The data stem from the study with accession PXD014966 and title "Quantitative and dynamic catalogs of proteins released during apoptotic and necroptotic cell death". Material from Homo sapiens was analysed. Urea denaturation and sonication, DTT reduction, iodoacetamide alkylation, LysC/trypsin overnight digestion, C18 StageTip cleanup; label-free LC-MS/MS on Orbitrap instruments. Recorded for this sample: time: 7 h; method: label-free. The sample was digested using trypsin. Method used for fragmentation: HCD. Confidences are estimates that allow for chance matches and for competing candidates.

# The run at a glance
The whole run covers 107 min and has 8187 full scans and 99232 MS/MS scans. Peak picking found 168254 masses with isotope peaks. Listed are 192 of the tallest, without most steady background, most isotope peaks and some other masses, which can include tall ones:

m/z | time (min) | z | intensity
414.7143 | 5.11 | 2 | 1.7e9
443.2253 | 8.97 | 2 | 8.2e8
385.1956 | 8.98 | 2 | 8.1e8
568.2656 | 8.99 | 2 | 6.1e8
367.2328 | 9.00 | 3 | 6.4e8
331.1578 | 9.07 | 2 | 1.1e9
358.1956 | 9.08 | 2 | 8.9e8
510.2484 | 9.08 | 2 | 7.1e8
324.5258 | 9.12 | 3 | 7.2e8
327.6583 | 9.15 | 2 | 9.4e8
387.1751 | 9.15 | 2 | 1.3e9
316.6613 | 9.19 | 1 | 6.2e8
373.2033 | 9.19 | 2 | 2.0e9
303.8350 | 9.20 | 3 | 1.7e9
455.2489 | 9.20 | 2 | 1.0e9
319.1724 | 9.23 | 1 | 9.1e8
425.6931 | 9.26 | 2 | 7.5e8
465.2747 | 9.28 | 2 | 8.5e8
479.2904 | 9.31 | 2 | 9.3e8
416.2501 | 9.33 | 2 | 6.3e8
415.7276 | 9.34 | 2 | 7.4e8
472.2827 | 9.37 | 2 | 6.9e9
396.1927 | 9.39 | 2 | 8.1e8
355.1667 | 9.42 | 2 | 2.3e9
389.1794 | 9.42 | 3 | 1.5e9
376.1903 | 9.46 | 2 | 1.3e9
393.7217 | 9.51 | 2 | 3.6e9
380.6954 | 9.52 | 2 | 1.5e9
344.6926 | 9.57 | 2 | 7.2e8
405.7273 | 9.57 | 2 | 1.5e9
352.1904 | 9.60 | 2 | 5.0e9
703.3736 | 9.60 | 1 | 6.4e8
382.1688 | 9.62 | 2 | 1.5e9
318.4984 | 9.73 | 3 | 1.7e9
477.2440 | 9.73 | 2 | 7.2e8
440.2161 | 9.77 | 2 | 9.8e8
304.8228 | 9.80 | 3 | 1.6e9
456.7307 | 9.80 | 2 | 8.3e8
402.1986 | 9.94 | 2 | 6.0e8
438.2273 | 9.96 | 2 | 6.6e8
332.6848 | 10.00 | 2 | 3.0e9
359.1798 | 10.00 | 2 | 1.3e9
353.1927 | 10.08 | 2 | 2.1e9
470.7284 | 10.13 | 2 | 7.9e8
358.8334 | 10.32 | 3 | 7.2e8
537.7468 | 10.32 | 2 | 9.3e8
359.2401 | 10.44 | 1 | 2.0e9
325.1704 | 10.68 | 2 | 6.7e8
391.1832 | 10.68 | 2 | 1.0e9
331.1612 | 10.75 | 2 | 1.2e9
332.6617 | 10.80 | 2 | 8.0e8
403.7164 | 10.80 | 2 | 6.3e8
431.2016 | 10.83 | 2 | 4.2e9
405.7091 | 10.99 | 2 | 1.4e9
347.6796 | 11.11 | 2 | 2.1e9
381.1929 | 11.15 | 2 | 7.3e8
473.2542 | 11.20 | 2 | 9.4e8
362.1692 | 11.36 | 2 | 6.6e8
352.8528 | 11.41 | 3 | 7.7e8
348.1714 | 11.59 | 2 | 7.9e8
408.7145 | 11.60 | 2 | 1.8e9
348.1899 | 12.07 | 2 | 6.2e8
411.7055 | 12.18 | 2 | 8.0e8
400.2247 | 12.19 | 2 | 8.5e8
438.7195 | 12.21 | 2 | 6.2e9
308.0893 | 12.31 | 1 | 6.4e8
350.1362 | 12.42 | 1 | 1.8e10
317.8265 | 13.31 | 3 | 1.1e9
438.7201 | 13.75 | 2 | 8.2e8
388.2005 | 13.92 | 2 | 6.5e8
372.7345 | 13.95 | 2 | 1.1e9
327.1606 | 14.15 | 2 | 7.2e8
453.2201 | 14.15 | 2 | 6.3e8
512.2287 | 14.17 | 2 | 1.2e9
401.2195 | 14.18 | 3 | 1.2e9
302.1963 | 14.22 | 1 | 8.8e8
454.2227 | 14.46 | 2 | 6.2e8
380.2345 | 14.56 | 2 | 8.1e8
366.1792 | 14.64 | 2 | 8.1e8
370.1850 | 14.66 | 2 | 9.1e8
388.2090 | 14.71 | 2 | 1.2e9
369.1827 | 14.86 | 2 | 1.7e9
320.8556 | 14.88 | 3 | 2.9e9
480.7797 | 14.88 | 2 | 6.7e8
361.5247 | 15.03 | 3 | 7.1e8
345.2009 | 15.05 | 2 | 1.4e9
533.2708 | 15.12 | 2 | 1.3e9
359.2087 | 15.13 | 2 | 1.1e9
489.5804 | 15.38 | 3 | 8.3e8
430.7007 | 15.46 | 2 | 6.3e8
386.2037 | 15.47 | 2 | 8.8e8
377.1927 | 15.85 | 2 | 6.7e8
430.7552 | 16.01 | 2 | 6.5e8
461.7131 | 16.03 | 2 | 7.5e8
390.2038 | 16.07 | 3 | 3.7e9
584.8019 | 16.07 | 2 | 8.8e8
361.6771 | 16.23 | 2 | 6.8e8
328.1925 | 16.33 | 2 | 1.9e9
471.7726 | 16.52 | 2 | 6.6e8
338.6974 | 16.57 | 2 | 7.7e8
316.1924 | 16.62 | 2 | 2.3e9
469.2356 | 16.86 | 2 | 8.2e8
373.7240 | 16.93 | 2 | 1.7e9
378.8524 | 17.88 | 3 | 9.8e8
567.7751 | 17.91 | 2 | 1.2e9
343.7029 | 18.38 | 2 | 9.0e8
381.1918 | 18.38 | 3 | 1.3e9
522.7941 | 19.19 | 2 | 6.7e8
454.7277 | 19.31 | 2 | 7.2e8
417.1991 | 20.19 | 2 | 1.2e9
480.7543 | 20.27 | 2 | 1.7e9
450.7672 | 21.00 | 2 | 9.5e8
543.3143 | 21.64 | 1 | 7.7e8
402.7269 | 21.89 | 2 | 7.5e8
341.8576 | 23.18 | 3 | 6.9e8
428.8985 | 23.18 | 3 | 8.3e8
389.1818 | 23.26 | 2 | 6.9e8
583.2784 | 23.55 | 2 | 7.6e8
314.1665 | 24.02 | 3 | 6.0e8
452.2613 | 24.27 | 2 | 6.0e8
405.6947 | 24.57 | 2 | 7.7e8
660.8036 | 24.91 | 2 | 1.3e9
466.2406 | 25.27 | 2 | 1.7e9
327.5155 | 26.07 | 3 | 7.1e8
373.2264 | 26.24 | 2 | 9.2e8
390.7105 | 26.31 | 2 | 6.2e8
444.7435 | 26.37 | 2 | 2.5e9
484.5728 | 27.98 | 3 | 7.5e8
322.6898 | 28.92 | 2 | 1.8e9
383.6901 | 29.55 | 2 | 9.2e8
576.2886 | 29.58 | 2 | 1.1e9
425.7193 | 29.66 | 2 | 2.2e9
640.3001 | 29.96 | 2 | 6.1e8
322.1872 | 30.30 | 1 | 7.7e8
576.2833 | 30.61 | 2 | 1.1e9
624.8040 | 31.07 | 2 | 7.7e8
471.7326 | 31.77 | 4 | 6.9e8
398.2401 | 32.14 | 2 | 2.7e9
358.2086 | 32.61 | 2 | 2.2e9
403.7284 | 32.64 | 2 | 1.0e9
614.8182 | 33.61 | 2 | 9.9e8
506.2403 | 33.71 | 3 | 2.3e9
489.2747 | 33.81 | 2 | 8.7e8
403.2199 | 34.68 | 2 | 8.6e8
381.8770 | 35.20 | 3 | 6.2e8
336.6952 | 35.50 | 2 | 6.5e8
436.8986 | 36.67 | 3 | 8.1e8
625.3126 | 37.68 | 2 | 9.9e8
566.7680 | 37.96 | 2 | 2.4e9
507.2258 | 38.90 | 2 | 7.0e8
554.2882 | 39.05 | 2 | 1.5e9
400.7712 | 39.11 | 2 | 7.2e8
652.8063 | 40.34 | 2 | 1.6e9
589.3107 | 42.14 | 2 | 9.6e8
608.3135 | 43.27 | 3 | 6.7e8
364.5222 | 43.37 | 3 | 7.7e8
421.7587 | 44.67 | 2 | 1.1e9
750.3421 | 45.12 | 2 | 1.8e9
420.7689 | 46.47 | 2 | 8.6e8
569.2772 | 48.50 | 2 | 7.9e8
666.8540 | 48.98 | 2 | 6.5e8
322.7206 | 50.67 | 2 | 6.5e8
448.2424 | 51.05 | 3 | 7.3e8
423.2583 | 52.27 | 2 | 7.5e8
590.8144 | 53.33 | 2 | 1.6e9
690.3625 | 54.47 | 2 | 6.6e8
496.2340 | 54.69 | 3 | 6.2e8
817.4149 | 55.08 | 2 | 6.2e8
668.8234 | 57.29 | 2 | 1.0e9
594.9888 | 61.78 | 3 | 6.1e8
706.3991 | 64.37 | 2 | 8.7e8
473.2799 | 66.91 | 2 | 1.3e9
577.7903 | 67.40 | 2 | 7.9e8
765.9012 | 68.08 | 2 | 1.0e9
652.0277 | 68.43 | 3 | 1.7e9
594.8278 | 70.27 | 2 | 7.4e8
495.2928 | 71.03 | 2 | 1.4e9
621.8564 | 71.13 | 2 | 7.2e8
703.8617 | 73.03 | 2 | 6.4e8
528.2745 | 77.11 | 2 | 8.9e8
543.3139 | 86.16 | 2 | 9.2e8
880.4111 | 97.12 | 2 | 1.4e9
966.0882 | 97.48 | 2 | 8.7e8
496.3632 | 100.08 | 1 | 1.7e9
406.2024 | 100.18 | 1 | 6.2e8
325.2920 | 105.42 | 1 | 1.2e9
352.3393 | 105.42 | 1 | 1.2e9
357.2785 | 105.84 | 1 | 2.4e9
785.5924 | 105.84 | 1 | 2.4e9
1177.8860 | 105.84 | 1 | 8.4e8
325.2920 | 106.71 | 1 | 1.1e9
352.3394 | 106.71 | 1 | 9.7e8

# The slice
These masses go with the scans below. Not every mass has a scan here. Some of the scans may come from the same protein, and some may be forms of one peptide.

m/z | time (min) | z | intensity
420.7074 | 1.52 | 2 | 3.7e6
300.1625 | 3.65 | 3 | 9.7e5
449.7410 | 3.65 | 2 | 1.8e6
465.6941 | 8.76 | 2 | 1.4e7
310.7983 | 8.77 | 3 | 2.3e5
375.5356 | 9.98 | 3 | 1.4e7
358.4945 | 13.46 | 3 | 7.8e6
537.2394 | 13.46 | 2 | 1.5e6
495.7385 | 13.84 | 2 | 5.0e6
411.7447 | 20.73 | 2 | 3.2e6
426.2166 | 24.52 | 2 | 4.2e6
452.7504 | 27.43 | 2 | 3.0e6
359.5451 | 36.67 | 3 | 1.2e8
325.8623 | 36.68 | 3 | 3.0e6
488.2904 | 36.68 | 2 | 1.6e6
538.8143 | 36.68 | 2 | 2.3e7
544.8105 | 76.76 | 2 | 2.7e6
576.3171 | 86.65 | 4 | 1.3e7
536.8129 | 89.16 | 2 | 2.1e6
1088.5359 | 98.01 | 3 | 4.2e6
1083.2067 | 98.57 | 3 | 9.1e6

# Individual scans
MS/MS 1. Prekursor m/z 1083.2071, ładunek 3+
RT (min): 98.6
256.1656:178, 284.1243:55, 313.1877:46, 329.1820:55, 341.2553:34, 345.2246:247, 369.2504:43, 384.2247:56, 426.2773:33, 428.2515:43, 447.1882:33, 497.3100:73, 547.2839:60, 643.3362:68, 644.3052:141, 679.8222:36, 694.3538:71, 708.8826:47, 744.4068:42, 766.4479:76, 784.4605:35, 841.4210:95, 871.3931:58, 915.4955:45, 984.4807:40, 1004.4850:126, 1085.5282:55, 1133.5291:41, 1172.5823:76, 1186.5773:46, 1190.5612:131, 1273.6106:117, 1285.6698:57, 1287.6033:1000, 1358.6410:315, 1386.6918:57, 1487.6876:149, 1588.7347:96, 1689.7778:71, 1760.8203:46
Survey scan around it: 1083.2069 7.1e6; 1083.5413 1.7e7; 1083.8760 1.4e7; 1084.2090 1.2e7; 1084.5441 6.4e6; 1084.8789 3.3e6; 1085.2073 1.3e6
Fragment matches: 345.22 = y(3); 547.28 = y(5); 694.35 = y(6); 841.42 = y(7); 1004.49 = y(8); 1133.53 = y(9); 1190.56 = y(10); 1287.60 = y(11); 644.31 = y(11)++; 1358.64 = y(12); 679.82 = y(12)++; 1487.69 = y(13); 1588.73 = y(14); 1689.78 = y(15); 1760.82 = y(16); 256.17 = b(3); 369.25 = b(4); 497.31 = b(6); 784.46 = b(9); 915.50 = b(10); 1273.61 = y(24)-NH3++; 766.45 = b(9)-H2O; 1172.58 = b(13)-H2O; 1285.67 = b(14)-H2O; 341.26 = a(4); 284.12 = int. PGE; 313.19 = int. ALGA; 329.18 = int. LGAS; 447.19 = int. PGEY
First choice: ALALGASTVMMGSLLAATTEAPGEYFFSDGIR [high, 99%]
Source protein: Inosine-5'-monophosphate dehydrogenase 2 (IMPDH2, P12268)

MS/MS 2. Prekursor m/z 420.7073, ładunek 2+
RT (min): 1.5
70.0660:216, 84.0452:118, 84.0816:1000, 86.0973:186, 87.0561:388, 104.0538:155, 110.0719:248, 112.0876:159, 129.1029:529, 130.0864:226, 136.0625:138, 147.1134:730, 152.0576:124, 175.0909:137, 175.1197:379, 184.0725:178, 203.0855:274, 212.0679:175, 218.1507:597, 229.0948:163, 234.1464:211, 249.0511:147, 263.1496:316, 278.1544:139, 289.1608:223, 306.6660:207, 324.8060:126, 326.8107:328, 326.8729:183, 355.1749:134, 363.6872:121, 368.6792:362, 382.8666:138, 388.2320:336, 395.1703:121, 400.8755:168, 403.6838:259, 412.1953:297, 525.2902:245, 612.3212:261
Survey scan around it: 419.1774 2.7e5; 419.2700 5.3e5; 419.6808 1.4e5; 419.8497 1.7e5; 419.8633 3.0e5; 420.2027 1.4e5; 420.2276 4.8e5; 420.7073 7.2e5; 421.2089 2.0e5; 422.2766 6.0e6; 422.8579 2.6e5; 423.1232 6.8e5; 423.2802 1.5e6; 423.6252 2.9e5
Fragment matches: 175.12 = y(1); 289.16 = y(2); 388.23 = y(3); 525.29 = y(4); 263.15 = y(4)++; 612.32 = y(5); 306.67 = y(5)++; 363.69 = y(6)++; 229.09 = b(2); 355.17 = y(6)-NH3++; 212.07 = b(2)-NH3; 87.06 = a(1); 412.20 = parent-NH3++; 110.07 = immonium H; 112.09 = immonium R-NH3
First choice: NNSHVNR [high, 99%]
Source protein: THUMP domain-containing protein 1 (THUMPD1, Q9NXG2)

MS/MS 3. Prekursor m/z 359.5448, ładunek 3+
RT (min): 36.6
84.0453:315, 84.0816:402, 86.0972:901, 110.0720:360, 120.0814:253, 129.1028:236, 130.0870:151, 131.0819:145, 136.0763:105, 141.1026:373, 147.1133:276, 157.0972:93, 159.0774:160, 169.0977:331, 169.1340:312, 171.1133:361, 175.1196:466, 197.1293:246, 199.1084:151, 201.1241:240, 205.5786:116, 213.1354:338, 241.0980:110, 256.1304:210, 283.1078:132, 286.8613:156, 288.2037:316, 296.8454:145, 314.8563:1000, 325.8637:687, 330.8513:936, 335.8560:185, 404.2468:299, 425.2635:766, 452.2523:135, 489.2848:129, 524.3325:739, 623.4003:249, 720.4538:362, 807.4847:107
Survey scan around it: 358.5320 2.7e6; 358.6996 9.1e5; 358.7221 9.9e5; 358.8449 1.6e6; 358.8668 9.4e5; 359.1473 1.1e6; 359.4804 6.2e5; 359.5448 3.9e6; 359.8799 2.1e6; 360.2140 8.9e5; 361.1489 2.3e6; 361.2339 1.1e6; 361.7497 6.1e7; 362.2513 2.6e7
Fragment matches: 175.12 = y(1); 288.20 = y(2); 425.26 = y(3); 213.14 = y(3)++; 524.33 = y(4); 623.40 = y(5); 720.45 = y(6); 807.48 = y(7); 404.25 = y(7)++; 325.86 = y(9)+++; 199.11 = b(2); 171.11 = a(2); 131.08 = int. AS-CO; 141.10 = int. PA-CO; 159.08 = int. AS; 169.10 = int. PA; 169.13 = int. PV-CO; 197.13 = int. PV; 256.13 = int. PAS; 452.25 = int. PASPV; 86.10 = immonium L/I; 110.07 = immonium H
First choice: TPASPVVHIR [high, 99%]
Source protein: Heterogeneous nuclear ribonucleoprotein L (HNRNPL, P14866)

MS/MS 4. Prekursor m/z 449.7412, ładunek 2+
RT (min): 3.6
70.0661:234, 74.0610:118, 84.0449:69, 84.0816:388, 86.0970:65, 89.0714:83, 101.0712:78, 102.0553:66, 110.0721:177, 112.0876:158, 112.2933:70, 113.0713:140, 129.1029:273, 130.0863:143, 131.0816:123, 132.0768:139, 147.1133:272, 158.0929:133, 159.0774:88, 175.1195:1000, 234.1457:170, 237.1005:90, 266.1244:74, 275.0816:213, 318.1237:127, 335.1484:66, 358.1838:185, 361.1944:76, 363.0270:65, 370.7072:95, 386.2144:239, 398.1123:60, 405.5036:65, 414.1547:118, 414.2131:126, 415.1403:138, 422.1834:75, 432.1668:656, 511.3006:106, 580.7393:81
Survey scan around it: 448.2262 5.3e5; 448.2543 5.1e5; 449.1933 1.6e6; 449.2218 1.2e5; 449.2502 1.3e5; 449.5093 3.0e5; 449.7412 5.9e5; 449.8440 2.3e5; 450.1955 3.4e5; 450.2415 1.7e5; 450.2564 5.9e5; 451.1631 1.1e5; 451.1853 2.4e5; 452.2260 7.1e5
Fragment matches: 147.11 = y(1); 511.30 = y(4); 370.71 = y(6)++; 159.08 = b(2); 129.10 = y(1)-H2O; 130.09 = y(1)-NH3; 131.08 = a(2); 74.06 = immonium T; 84.04 = immonium Q-NH3; 84.08 = immonium K-NH3; 101.07 = immonium Q; 110.07 = immonium H
First choice: ASTQHQVK [fairly high, 90%]
Source protein: Guanine nucleotide-binding protein-like 3-like protein (GNL3L, Q9NVN8)

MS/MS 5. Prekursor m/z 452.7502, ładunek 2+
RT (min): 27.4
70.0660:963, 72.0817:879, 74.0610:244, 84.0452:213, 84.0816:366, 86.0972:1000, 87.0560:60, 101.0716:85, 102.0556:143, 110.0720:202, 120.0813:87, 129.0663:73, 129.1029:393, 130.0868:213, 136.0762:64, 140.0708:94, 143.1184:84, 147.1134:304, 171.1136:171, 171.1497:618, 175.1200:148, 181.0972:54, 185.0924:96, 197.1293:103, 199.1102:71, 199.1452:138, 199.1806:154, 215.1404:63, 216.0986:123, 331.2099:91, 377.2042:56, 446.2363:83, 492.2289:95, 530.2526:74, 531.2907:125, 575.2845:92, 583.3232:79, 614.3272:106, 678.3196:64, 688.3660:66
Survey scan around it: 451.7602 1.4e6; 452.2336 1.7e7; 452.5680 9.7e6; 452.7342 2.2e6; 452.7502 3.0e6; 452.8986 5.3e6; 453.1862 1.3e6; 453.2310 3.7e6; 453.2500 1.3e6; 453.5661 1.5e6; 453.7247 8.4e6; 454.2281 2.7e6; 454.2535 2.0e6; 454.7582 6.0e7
Fragment matches: 175.12 = y(1); 531.29 = y(5); 678.32 = y(6); 614.33 = y(6)-CH4SO; 199.18 = a(2); 70.07 = immonium P; 74.06 = immonium T; 86.10 = immonium L/I
First choice: LLM[+15.9949]ASPTR [fairly high, 90%]
Source protein: Importin-4 (IPO4, Q8TEX9)

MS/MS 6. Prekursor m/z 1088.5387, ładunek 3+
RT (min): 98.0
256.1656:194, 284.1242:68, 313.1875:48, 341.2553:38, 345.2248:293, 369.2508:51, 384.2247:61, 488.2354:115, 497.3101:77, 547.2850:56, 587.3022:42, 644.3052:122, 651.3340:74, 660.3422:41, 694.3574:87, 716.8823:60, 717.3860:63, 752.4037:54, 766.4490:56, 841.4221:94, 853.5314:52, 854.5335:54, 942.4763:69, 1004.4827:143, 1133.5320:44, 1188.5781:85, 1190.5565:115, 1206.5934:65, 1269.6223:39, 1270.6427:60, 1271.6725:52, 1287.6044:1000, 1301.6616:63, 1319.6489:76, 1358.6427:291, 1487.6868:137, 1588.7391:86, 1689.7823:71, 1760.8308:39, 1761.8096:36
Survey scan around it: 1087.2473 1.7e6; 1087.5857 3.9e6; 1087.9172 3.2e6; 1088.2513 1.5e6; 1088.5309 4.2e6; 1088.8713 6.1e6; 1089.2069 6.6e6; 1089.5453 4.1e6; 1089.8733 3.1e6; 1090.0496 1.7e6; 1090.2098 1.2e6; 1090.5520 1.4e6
Fragment matches: 345.22 = y(3); 547.29 = y(5); 694.36 = y(6); 841.42 = y(7); 1004.48 = y(8); 1133.53 = y(9); 1190.56 = y(10); 1287.60 = y(11); 644.31 = y(11)++; 1358.64 = y(12); 1487.69 = y(13); 1588.74 = y(14); 1689.78 = y(15); 1760.83 = y(16); 256.17 = b(3); 369.25 = b(4); 497.31 = b(6); 1206.59 = b(13); 766.45 = b(9)-H2O; 1188.58 = b(13)-H2O; 1301.66 = b(14)-H2O; 341.26 = a(4); 284.12 = int. PGE; 313.19 = int. ALGA
First choice: ALALGASTVM[+15.9949]MGSLLAATTEAPGEYFFSDGIR [low, 50%] or ALALGASTVMM[+15.9949]GSLLAATTEAPGEYFFSDGIR [low, 50%]
The doubt is over which residue is modified.
Source protein: Inosine-5'-monophosphate dehydrogenase 2 (IMPDH2, P12268)

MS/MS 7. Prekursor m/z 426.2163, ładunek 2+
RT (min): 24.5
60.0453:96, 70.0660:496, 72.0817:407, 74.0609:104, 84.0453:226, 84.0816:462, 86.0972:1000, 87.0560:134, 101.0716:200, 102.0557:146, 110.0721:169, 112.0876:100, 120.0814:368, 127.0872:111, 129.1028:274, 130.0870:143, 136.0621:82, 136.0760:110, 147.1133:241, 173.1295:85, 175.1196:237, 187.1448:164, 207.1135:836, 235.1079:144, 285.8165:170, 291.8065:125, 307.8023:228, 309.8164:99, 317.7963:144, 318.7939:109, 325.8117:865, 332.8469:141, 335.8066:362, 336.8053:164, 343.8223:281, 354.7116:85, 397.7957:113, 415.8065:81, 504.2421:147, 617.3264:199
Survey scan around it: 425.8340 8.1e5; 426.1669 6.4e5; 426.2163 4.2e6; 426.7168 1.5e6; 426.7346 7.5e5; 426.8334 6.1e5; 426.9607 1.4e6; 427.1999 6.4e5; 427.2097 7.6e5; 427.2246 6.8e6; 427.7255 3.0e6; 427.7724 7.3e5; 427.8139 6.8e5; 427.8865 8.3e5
Fragment matches: 147.11 = y(1); 504.24 = y(4); 617.33 = y(5); 235.11 = b(2); 129.10 = y(1)-H2O; 130.09 = y(1)-NH3; 60.05 = a(1); 207.11 = a(2); 84.05 = immonium Q-NH3; 84.08 = immonium K-NH3; 86.10 = immonium L/I; 87.06 = immonium N; 101.07 = immonium Q; 120.08 = immonium F
First choice: SFINQDK [fairly high, 90%]
Source protein: Hsp90 co-chaperone Cdc37-like 1 (CDC37L1, Q7L3B6)

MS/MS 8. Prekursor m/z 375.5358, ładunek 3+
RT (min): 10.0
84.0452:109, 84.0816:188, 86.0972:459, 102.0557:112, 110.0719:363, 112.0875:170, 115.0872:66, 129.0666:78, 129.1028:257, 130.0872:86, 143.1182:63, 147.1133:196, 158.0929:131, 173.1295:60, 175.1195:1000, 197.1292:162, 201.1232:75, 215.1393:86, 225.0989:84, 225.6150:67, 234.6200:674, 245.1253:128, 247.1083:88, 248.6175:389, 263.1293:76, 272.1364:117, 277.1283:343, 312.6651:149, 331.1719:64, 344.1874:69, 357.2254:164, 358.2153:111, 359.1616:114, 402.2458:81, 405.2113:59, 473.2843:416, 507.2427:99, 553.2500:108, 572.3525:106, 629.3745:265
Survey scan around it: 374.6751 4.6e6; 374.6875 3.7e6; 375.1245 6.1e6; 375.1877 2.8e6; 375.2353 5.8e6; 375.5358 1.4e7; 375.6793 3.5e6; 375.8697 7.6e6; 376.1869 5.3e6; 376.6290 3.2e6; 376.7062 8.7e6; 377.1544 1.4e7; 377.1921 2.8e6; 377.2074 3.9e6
Fragment matches: 175.12 = y(1); 402.25 = y(3); 473.28 = y(4); 572.35 = y(5); 629.37 = y(6); 272.14 = b(2); 248.62 = b(4)++; 553.25 = b(5); 277.13 = b(5)++; 158.09 = y(1)-NH3; 331.17 = a(3); 225.10 = int. SH; 84.05 = immonium Q-NH3; 110.07 = immonium H; 112.09 = immonium R-NH3
First choice: RDSHGVAQVR [high, 99%]
Source protein: Small ribosomal subunit protein uS15 (RPS13, P62277)

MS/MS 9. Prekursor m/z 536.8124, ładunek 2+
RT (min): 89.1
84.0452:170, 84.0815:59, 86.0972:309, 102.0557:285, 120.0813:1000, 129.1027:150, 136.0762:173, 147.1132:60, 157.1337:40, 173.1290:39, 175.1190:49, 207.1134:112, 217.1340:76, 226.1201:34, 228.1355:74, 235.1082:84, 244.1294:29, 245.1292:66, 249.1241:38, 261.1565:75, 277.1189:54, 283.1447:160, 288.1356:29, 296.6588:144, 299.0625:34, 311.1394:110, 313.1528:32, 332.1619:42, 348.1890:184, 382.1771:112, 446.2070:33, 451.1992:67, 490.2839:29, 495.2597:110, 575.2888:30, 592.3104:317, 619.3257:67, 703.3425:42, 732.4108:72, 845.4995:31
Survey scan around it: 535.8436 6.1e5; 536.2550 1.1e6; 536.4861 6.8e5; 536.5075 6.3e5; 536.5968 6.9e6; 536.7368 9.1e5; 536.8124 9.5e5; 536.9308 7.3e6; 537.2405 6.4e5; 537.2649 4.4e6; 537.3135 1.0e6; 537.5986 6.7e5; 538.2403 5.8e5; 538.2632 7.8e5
Fragment matches: 175.12 = y(1); 490.28 = y(4); 619.33 = y(5); 732.41 = y(6); 845.50 = y(7); 228.14 = b(3); 84.05 = immonium E-H2O; 86.10 = immonium L/I; 102.06 = immonium E
First choice: GGILIELAMR [fairly high, 90%]
Source protein: Golgi phosphoprotein 3-like (GOLPH3L, Q9H4A5)

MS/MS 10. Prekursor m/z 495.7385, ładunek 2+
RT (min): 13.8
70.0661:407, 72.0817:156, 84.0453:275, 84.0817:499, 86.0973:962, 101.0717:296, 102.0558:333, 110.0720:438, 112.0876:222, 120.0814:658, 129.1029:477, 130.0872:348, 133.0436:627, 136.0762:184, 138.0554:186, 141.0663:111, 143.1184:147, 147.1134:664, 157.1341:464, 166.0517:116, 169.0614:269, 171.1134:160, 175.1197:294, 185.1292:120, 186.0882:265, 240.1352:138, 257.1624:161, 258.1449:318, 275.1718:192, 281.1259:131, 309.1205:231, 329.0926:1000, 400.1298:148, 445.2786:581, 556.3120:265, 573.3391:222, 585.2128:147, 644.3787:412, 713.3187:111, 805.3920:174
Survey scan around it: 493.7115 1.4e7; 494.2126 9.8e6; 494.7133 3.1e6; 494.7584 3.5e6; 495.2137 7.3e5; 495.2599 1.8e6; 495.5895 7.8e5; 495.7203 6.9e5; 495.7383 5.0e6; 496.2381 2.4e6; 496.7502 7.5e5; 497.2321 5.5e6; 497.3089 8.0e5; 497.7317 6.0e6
Fragment matches: 147.11 = y(1); 275.17 = y(2); 445.28 = y(4); 573.34 = y(5); 644.38 = y(6); 129.10 = y(1)-H2O; 130.09 = y(1)-NH3; 257.16 = y(2)-H2O; 258.14 = y(2)-NH3; 556.31 = y(5)-NH3; 169.06 = b(2)-H2O; 329.09 = b(3)-H2O; 400.13 = b(4)-H2O; 585.21 = b(6)-H2O; 102.06 = a(1); 143.12 = int. GL-CO; 171.11 = int. GL; 186.09 = int. QG; 84.05 = immonium E-H2O; 84.08 = immonium K-NH3; 86.10 = immonium L/I; 101.07 = immonium Q; 133.04 = immonium C(cam)
First choice: EGC[+57.0215]AQGLQK [high, 99%]
Source protein: Leukocyte antigen CD37 (CD37, P11049)

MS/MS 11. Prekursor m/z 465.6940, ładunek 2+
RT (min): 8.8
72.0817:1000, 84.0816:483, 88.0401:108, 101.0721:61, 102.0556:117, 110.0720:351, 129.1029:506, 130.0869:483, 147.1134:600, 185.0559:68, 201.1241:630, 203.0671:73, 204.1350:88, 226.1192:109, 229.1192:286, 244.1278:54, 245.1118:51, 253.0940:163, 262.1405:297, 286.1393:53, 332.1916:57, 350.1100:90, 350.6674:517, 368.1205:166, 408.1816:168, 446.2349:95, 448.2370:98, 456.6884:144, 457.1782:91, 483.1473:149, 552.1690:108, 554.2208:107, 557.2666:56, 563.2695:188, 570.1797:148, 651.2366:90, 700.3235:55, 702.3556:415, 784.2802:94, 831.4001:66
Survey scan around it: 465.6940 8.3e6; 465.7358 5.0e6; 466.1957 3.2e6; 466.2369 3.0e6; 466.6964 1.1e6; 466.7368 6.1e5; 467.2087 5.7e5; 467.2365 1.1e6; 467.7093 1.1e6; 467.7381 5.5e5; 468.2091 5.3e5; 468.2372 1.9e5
Fragment matches: 147.11 = y(1); 262.14 = y(2); 448.24 = y(4); 563.27 = y(5); 700.32 = y(6); 350.67 = y(6)++; 408.18 = y(7)++; 368.12 = b(3); 483.15 = b(4); 570.18 = b(5); 784.28 = b(7); 129.10 = y(1)-H2O; 130.09 = y(1)-NH3; 244.13 = y(2)-H2O; 245.11 = y(2)-NH3; 350.11 = b(3)-H2O; 552.17 = b(5)-H2O; 651.24 = b(6)-H2O; 88.04 = a(1); 203.07 = a(2); 456.69 = parent-H2O++; 457.18 = parent-NH3++; 253.09 = int. DH; 72.08 = immonium V; 84.08 = immonium K-NH3; 110.07 = immonium H
First choice: DDHDSVDK [high, 99%]
Source protein: Heterogeneous nuclear ribonucleoprotein A1 (HNRNPA1, P09651) (or a close relative)

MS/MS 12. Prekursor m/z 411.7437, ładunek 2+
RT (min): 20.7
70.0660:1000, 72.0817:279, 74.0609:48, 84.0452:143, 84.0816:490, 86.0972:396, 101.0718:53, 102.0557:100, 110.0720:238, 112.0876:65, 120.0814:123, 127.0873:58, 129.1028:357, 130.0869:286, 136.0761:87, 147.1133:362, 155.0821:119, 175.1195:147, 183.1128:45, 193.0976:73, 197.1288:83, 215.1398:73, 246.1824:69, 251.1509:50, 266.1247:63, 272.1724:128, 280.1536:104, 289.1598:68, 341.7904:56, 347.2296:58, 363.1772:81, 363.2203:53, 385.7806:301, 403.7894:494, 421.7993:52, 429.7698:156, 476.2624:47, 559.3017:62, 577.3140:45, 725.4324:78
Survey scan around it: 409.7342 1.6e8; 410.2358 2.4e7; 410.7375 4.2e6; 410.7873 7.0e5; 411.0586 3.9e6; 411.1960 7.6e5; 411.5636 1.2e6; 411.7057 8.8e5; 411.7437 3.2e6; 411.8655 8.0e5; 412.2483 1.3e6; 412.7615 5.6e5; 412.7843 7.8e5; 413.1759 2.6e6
Fragment matches: 147.11 = y(1); 246.18 = y(2); 347.23 = y(3); 725.43 = y(7); 363.22 = y(7)++; 155.08 = b(2); 363.18 = b(4); 476.26 = b(5); 577.31 = b(6); 289.16 = b(6)++; 129.10 = y(1)-H2O; 130.09 = y(1)-NH3; 559.30 = b(6)-H2O; 280.15 = b(6)-H2O++; 127.09 = a(2); 197.13 = int. LT-H2O; 215.14 = int. LT; 251.15 = int. HL; 266.12 = int. GAH; 70.07 = immonium P; 72.08 = immonium V; 74.06 = immonium T; 84.08 = immonium K-NH3; 86.10 = immonium L/I; 110.07 = immonium H
First choice: PGAHLTVK [high, 99%]
Source protein: Heterogeneous nuclear ribonucleoprotein A1 (HNRNPA1, P09651) (or a close relative)

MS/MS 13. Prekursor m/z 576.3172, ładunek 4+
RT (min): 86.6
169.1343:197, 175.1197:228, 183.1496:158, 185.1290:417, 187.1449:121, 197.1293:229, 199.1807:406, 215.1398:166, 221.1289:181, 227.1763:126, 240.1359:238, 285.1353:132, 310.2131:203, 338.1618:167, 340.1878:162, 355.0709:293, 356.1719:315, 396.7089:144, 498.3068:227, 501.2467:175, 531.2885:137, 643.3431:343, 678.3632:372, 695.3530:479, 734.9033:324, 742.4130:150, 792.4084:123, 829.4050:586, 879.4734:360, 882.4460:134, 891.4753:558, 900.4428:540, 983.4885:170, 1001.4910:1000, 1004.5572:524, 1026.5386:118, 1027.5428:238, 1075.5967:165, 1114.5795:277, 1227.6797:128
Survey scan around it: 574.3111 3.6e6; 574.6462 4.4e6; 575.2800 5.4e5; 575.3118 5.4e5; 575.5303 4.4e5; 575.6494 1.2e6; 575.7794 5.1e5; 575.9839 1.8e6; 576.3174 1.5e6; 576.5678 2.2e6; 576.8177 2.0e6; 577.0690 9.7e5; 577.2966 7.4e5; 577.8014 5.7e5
Fragment matches: 498.31 = y(4); 829.41 = y(7); 900.44 = y(8); 1001.49 = y(9); 501.25 = y(9)++; 1114.58 = y(10); 185.13 = b(2); 879.47 = b(8); 1075.60 = b(10); 983.49 = y(9)-H2O; 310.21 = int. PVL; 340.19 = int. PIE; 356.17 = int. AFH
First choice: ALAFHPIEPVLITASEDHTLK [fairly high, 90%]
Source protein: Striatin (STRN, O43815)

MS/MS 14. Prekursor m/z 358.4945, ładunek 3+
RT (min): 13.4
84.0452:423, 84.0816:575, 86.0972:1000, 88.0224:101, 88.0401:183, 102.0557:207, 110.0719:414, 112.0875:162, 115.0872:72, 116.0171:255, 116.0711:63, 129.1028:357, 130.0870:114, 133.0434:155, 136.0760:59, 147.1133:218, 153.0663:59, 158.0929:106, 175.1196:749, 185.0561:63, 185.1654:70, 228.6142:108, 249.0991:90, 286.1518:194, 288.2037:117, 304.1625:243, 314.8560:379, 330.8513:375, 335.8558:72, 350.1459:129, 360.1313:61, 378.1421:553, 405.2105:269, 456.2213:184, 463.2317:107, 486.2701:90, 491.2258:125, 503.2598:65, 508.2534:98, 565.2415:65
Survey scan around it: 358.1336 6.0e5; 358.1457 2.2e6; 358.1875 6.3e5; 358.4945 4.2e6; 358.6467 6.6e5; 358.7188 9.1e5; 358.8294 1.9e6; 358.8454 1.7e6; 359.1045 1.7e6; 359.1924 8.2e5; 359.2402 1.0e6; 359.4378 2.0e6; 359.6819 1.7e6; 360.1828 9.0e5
Fragment matches: 175.12 = y(1); 304.16 = y(2); 405.21 = y(3); 565.24 = y(4); 158.09 = y(1)-NH3; 286.15 = y(2)-H2O; 378.14 = b(3)-H2O; 491.23 = b(4)-H2O; 102.06 = a(1); 84.05 = immonium E-H2O; 86.10 = immonium L/I; 110.07 = immonium H; 112.09 = immonium R-NH3; 133.04 = immonium C(cam)
First choice: EEHLC[+57.0215]TQ[+0.9840]R [high, 98%]
Source protein: Isoform 2 of Tropomyosin alpha-3 chain (TPM3, P06753-2)

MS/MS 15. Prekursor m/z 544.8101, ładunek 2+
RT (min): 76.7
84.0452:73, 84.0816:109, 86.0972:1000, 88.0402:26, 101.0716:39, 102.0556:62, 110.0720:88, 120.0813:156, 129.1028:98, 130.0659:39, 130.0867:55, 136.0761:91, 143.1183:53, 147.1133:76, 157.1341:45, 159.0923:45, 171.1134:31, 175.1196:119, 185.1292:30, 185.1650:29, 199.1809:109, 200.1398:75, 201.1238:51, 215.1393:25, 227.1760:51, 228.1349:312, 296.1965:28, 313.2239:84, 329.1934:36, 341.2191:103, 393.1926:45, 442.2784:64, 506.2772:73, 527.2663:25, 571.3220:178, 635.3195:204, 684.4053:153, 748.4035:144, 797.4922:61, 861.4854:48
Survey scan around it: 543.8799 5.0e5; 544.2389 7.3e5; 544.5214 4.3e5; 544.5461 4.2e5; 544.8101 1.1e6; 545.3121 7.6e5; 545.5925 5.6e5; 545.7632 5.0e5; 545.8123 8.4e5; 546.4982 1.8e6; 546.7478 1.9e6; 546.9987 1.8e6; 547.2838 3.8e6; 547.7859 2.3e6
Against scan 9, the neutral mass is about 16.00 Da heavier. The peaks in common include that scan's b(3) and y(1). Shifted by that mass: that scan's y(4) to 506.28, y(5) to 635.32, y(6) to 748.40, y(7) to 861.49.
Fragment matches: 175.12 = y(1); 393.19 = y(3); 506.28 = y(4); 635.32 = y(5); 748.40 = y(6); 861.49 = y(7); 228.13 = b(3); 341.22 = b(4); 329.19 = y(3)-CH4SO; 442.28 = y(4)-CH4SO; 571.32 = y(5)-CH4SO; 684.41 = y(6)-CH4SO; 797.49 = y(7)-CH4SO; 200.14 = a(3); 313.22 = a(4); 143.12 = int. GI-CO; 157.13 = int. LA-CO; 171.11 = int. GI; 185.13 = int. LA; 199.18 = int. IL-CO; 227.18 = int. IL; 84.05 = immonium E-H2O; 86.10 = immonium L/I; 102.06 = immonium E
First choice: GGILIELAM[+15.9949]R [high, 99%]
Source protein: Golgi phosphoprotein 3-like (GOLPH3L, Q9H4A5)

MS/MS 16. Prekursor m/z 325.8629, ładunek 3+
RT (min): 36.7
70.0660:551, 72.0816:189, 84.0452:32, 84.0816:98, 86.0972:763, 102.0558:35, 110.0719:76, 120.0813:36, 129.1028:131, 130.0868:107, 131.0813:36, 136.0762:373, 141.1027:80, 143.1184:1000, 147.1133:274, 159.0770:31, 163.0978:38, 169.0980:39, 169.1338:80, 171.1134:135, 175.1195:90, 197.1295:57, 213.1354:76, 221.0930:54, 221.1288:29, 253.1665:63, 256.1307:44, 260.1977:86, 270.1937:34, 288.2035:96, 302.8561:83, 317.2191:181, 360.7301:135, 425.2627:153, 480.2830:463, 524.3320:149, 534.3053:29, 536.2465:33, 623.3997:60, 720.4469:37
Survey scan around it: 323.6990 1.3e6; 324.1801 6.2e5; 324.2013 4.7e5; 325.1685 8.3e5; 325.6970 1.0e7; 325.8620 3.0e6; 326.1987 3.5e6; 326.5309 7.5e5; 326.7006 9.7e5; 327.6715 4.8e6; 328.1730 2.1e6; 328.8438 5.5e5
Against scan 3, this peptide measures about 101.05 Da lighter. The two peak together, so the shorter may have broken off the longer in the ion source. Shared peaks include scan 3's y(1), y(2), y(3), y(3)++, y(4), y(5) and y(6).
Fragment matches: 175.12 = y(1); 288.20 = y(2); 425.26 = y(3); 213.14 = y(3)++; 524.33 = y(4); 623.40 = y(5); 720.45 = y(6); 360.73 = y(6)++; 169.10 = b(2); 256.13 = b(3); 270.19 = y(2)-H2O; 141.10 = a(2); 131.08 = int. AS-CO; 159.08 = int. AS; 169.13 = int. PV-CO; 197.13 = int. PV; 70.07 = immonium P; 72.08 = immonium V; 86.10 = immonium L/I; 110.07 = immonium H
First choice: PASPVVHIR [high, 99%]
Source protein: Heterogeneous nuclear ribonucleoprotein L (HNRNPL, P14866)

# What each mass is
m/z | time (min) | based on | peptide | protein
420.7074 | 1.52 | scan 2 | NNSHVNR | THUMPD1
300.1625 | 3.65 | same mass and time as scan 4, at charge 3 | ASTQHQVK | GNL3L
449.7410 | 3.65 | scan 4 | ASTQHQVK | GNL3L
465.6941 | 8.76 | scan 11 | DDHDSVDK | HNRNPA1 (or a close relative)
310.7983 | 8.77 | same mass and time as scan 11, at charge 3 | DDHDSVDK | HNRNPA1 (or a close relative)
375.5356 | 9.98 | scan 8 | RDSHGVAQVR | RPS13
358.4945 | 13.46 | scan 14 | EEHLC[+57.0215]TQ[+0.9840]R | TPM3
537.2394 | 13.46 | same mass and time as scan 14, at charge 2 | EEHLC[+57.0215]TQ[+0.9840]R | TPM3
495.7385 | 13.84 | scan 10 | EGC[+57.0215]AQGLQK | CD37
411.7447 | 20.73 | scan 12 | PGAHLTVK | HNRNPA1 (or a close relative)
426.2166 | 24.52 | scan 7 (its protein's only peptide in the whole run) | SFINQDK | CDC37L1 (rests on one peptide)
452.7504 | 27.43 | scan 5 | LLM[+15.9949]ASPTR | IPO4
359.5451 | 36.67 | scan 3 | TPASPVVHIR | HNRNPL
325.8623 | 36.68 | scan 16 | PASPVVHIR | HNRNPL
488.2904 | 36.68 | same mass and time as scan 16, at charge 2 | PASPVVHIR | HNRNPL
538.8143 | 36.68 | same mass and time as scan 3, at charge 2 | TPASPVVHIR | HNRNPL
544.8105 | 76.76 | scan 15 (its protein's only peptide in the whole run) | GGILIELAM[+15.9949]R | GOLPH3L (rests on one peptide)
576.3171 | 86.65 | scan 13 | ALAFHPIEPVLITASEDHTLK | STRN
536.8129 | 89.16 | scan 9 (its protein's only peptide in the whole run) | GGILIELAMR | GOLPH3L (rests on one peptide)
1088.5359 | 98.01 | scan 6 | ALALGASTVM[+15.9949]MGSLLAATTEAPGEYFFSDGIR (site uncertain) | IMPDH2
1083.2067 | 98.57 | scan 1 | ALALGASTVMMGSLLAATTEAPGEYFFSDGIR | IMPDH2

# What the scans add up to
- Scans 3 and 16: 2 peptides of Heterogeneous nuclear ribonucleoprotein L (HNRNPL, P14866). These scans cover residues 98-107 of its 589 residues.
- Scans 11 and 12: 2 peptides of Heterogeneous nuclear ribonucleoprotein A1 (HNRNPA1, P09651). These scans cover residues 98-105 and 154-161 of its 372 residues. Each could also come from a close relative.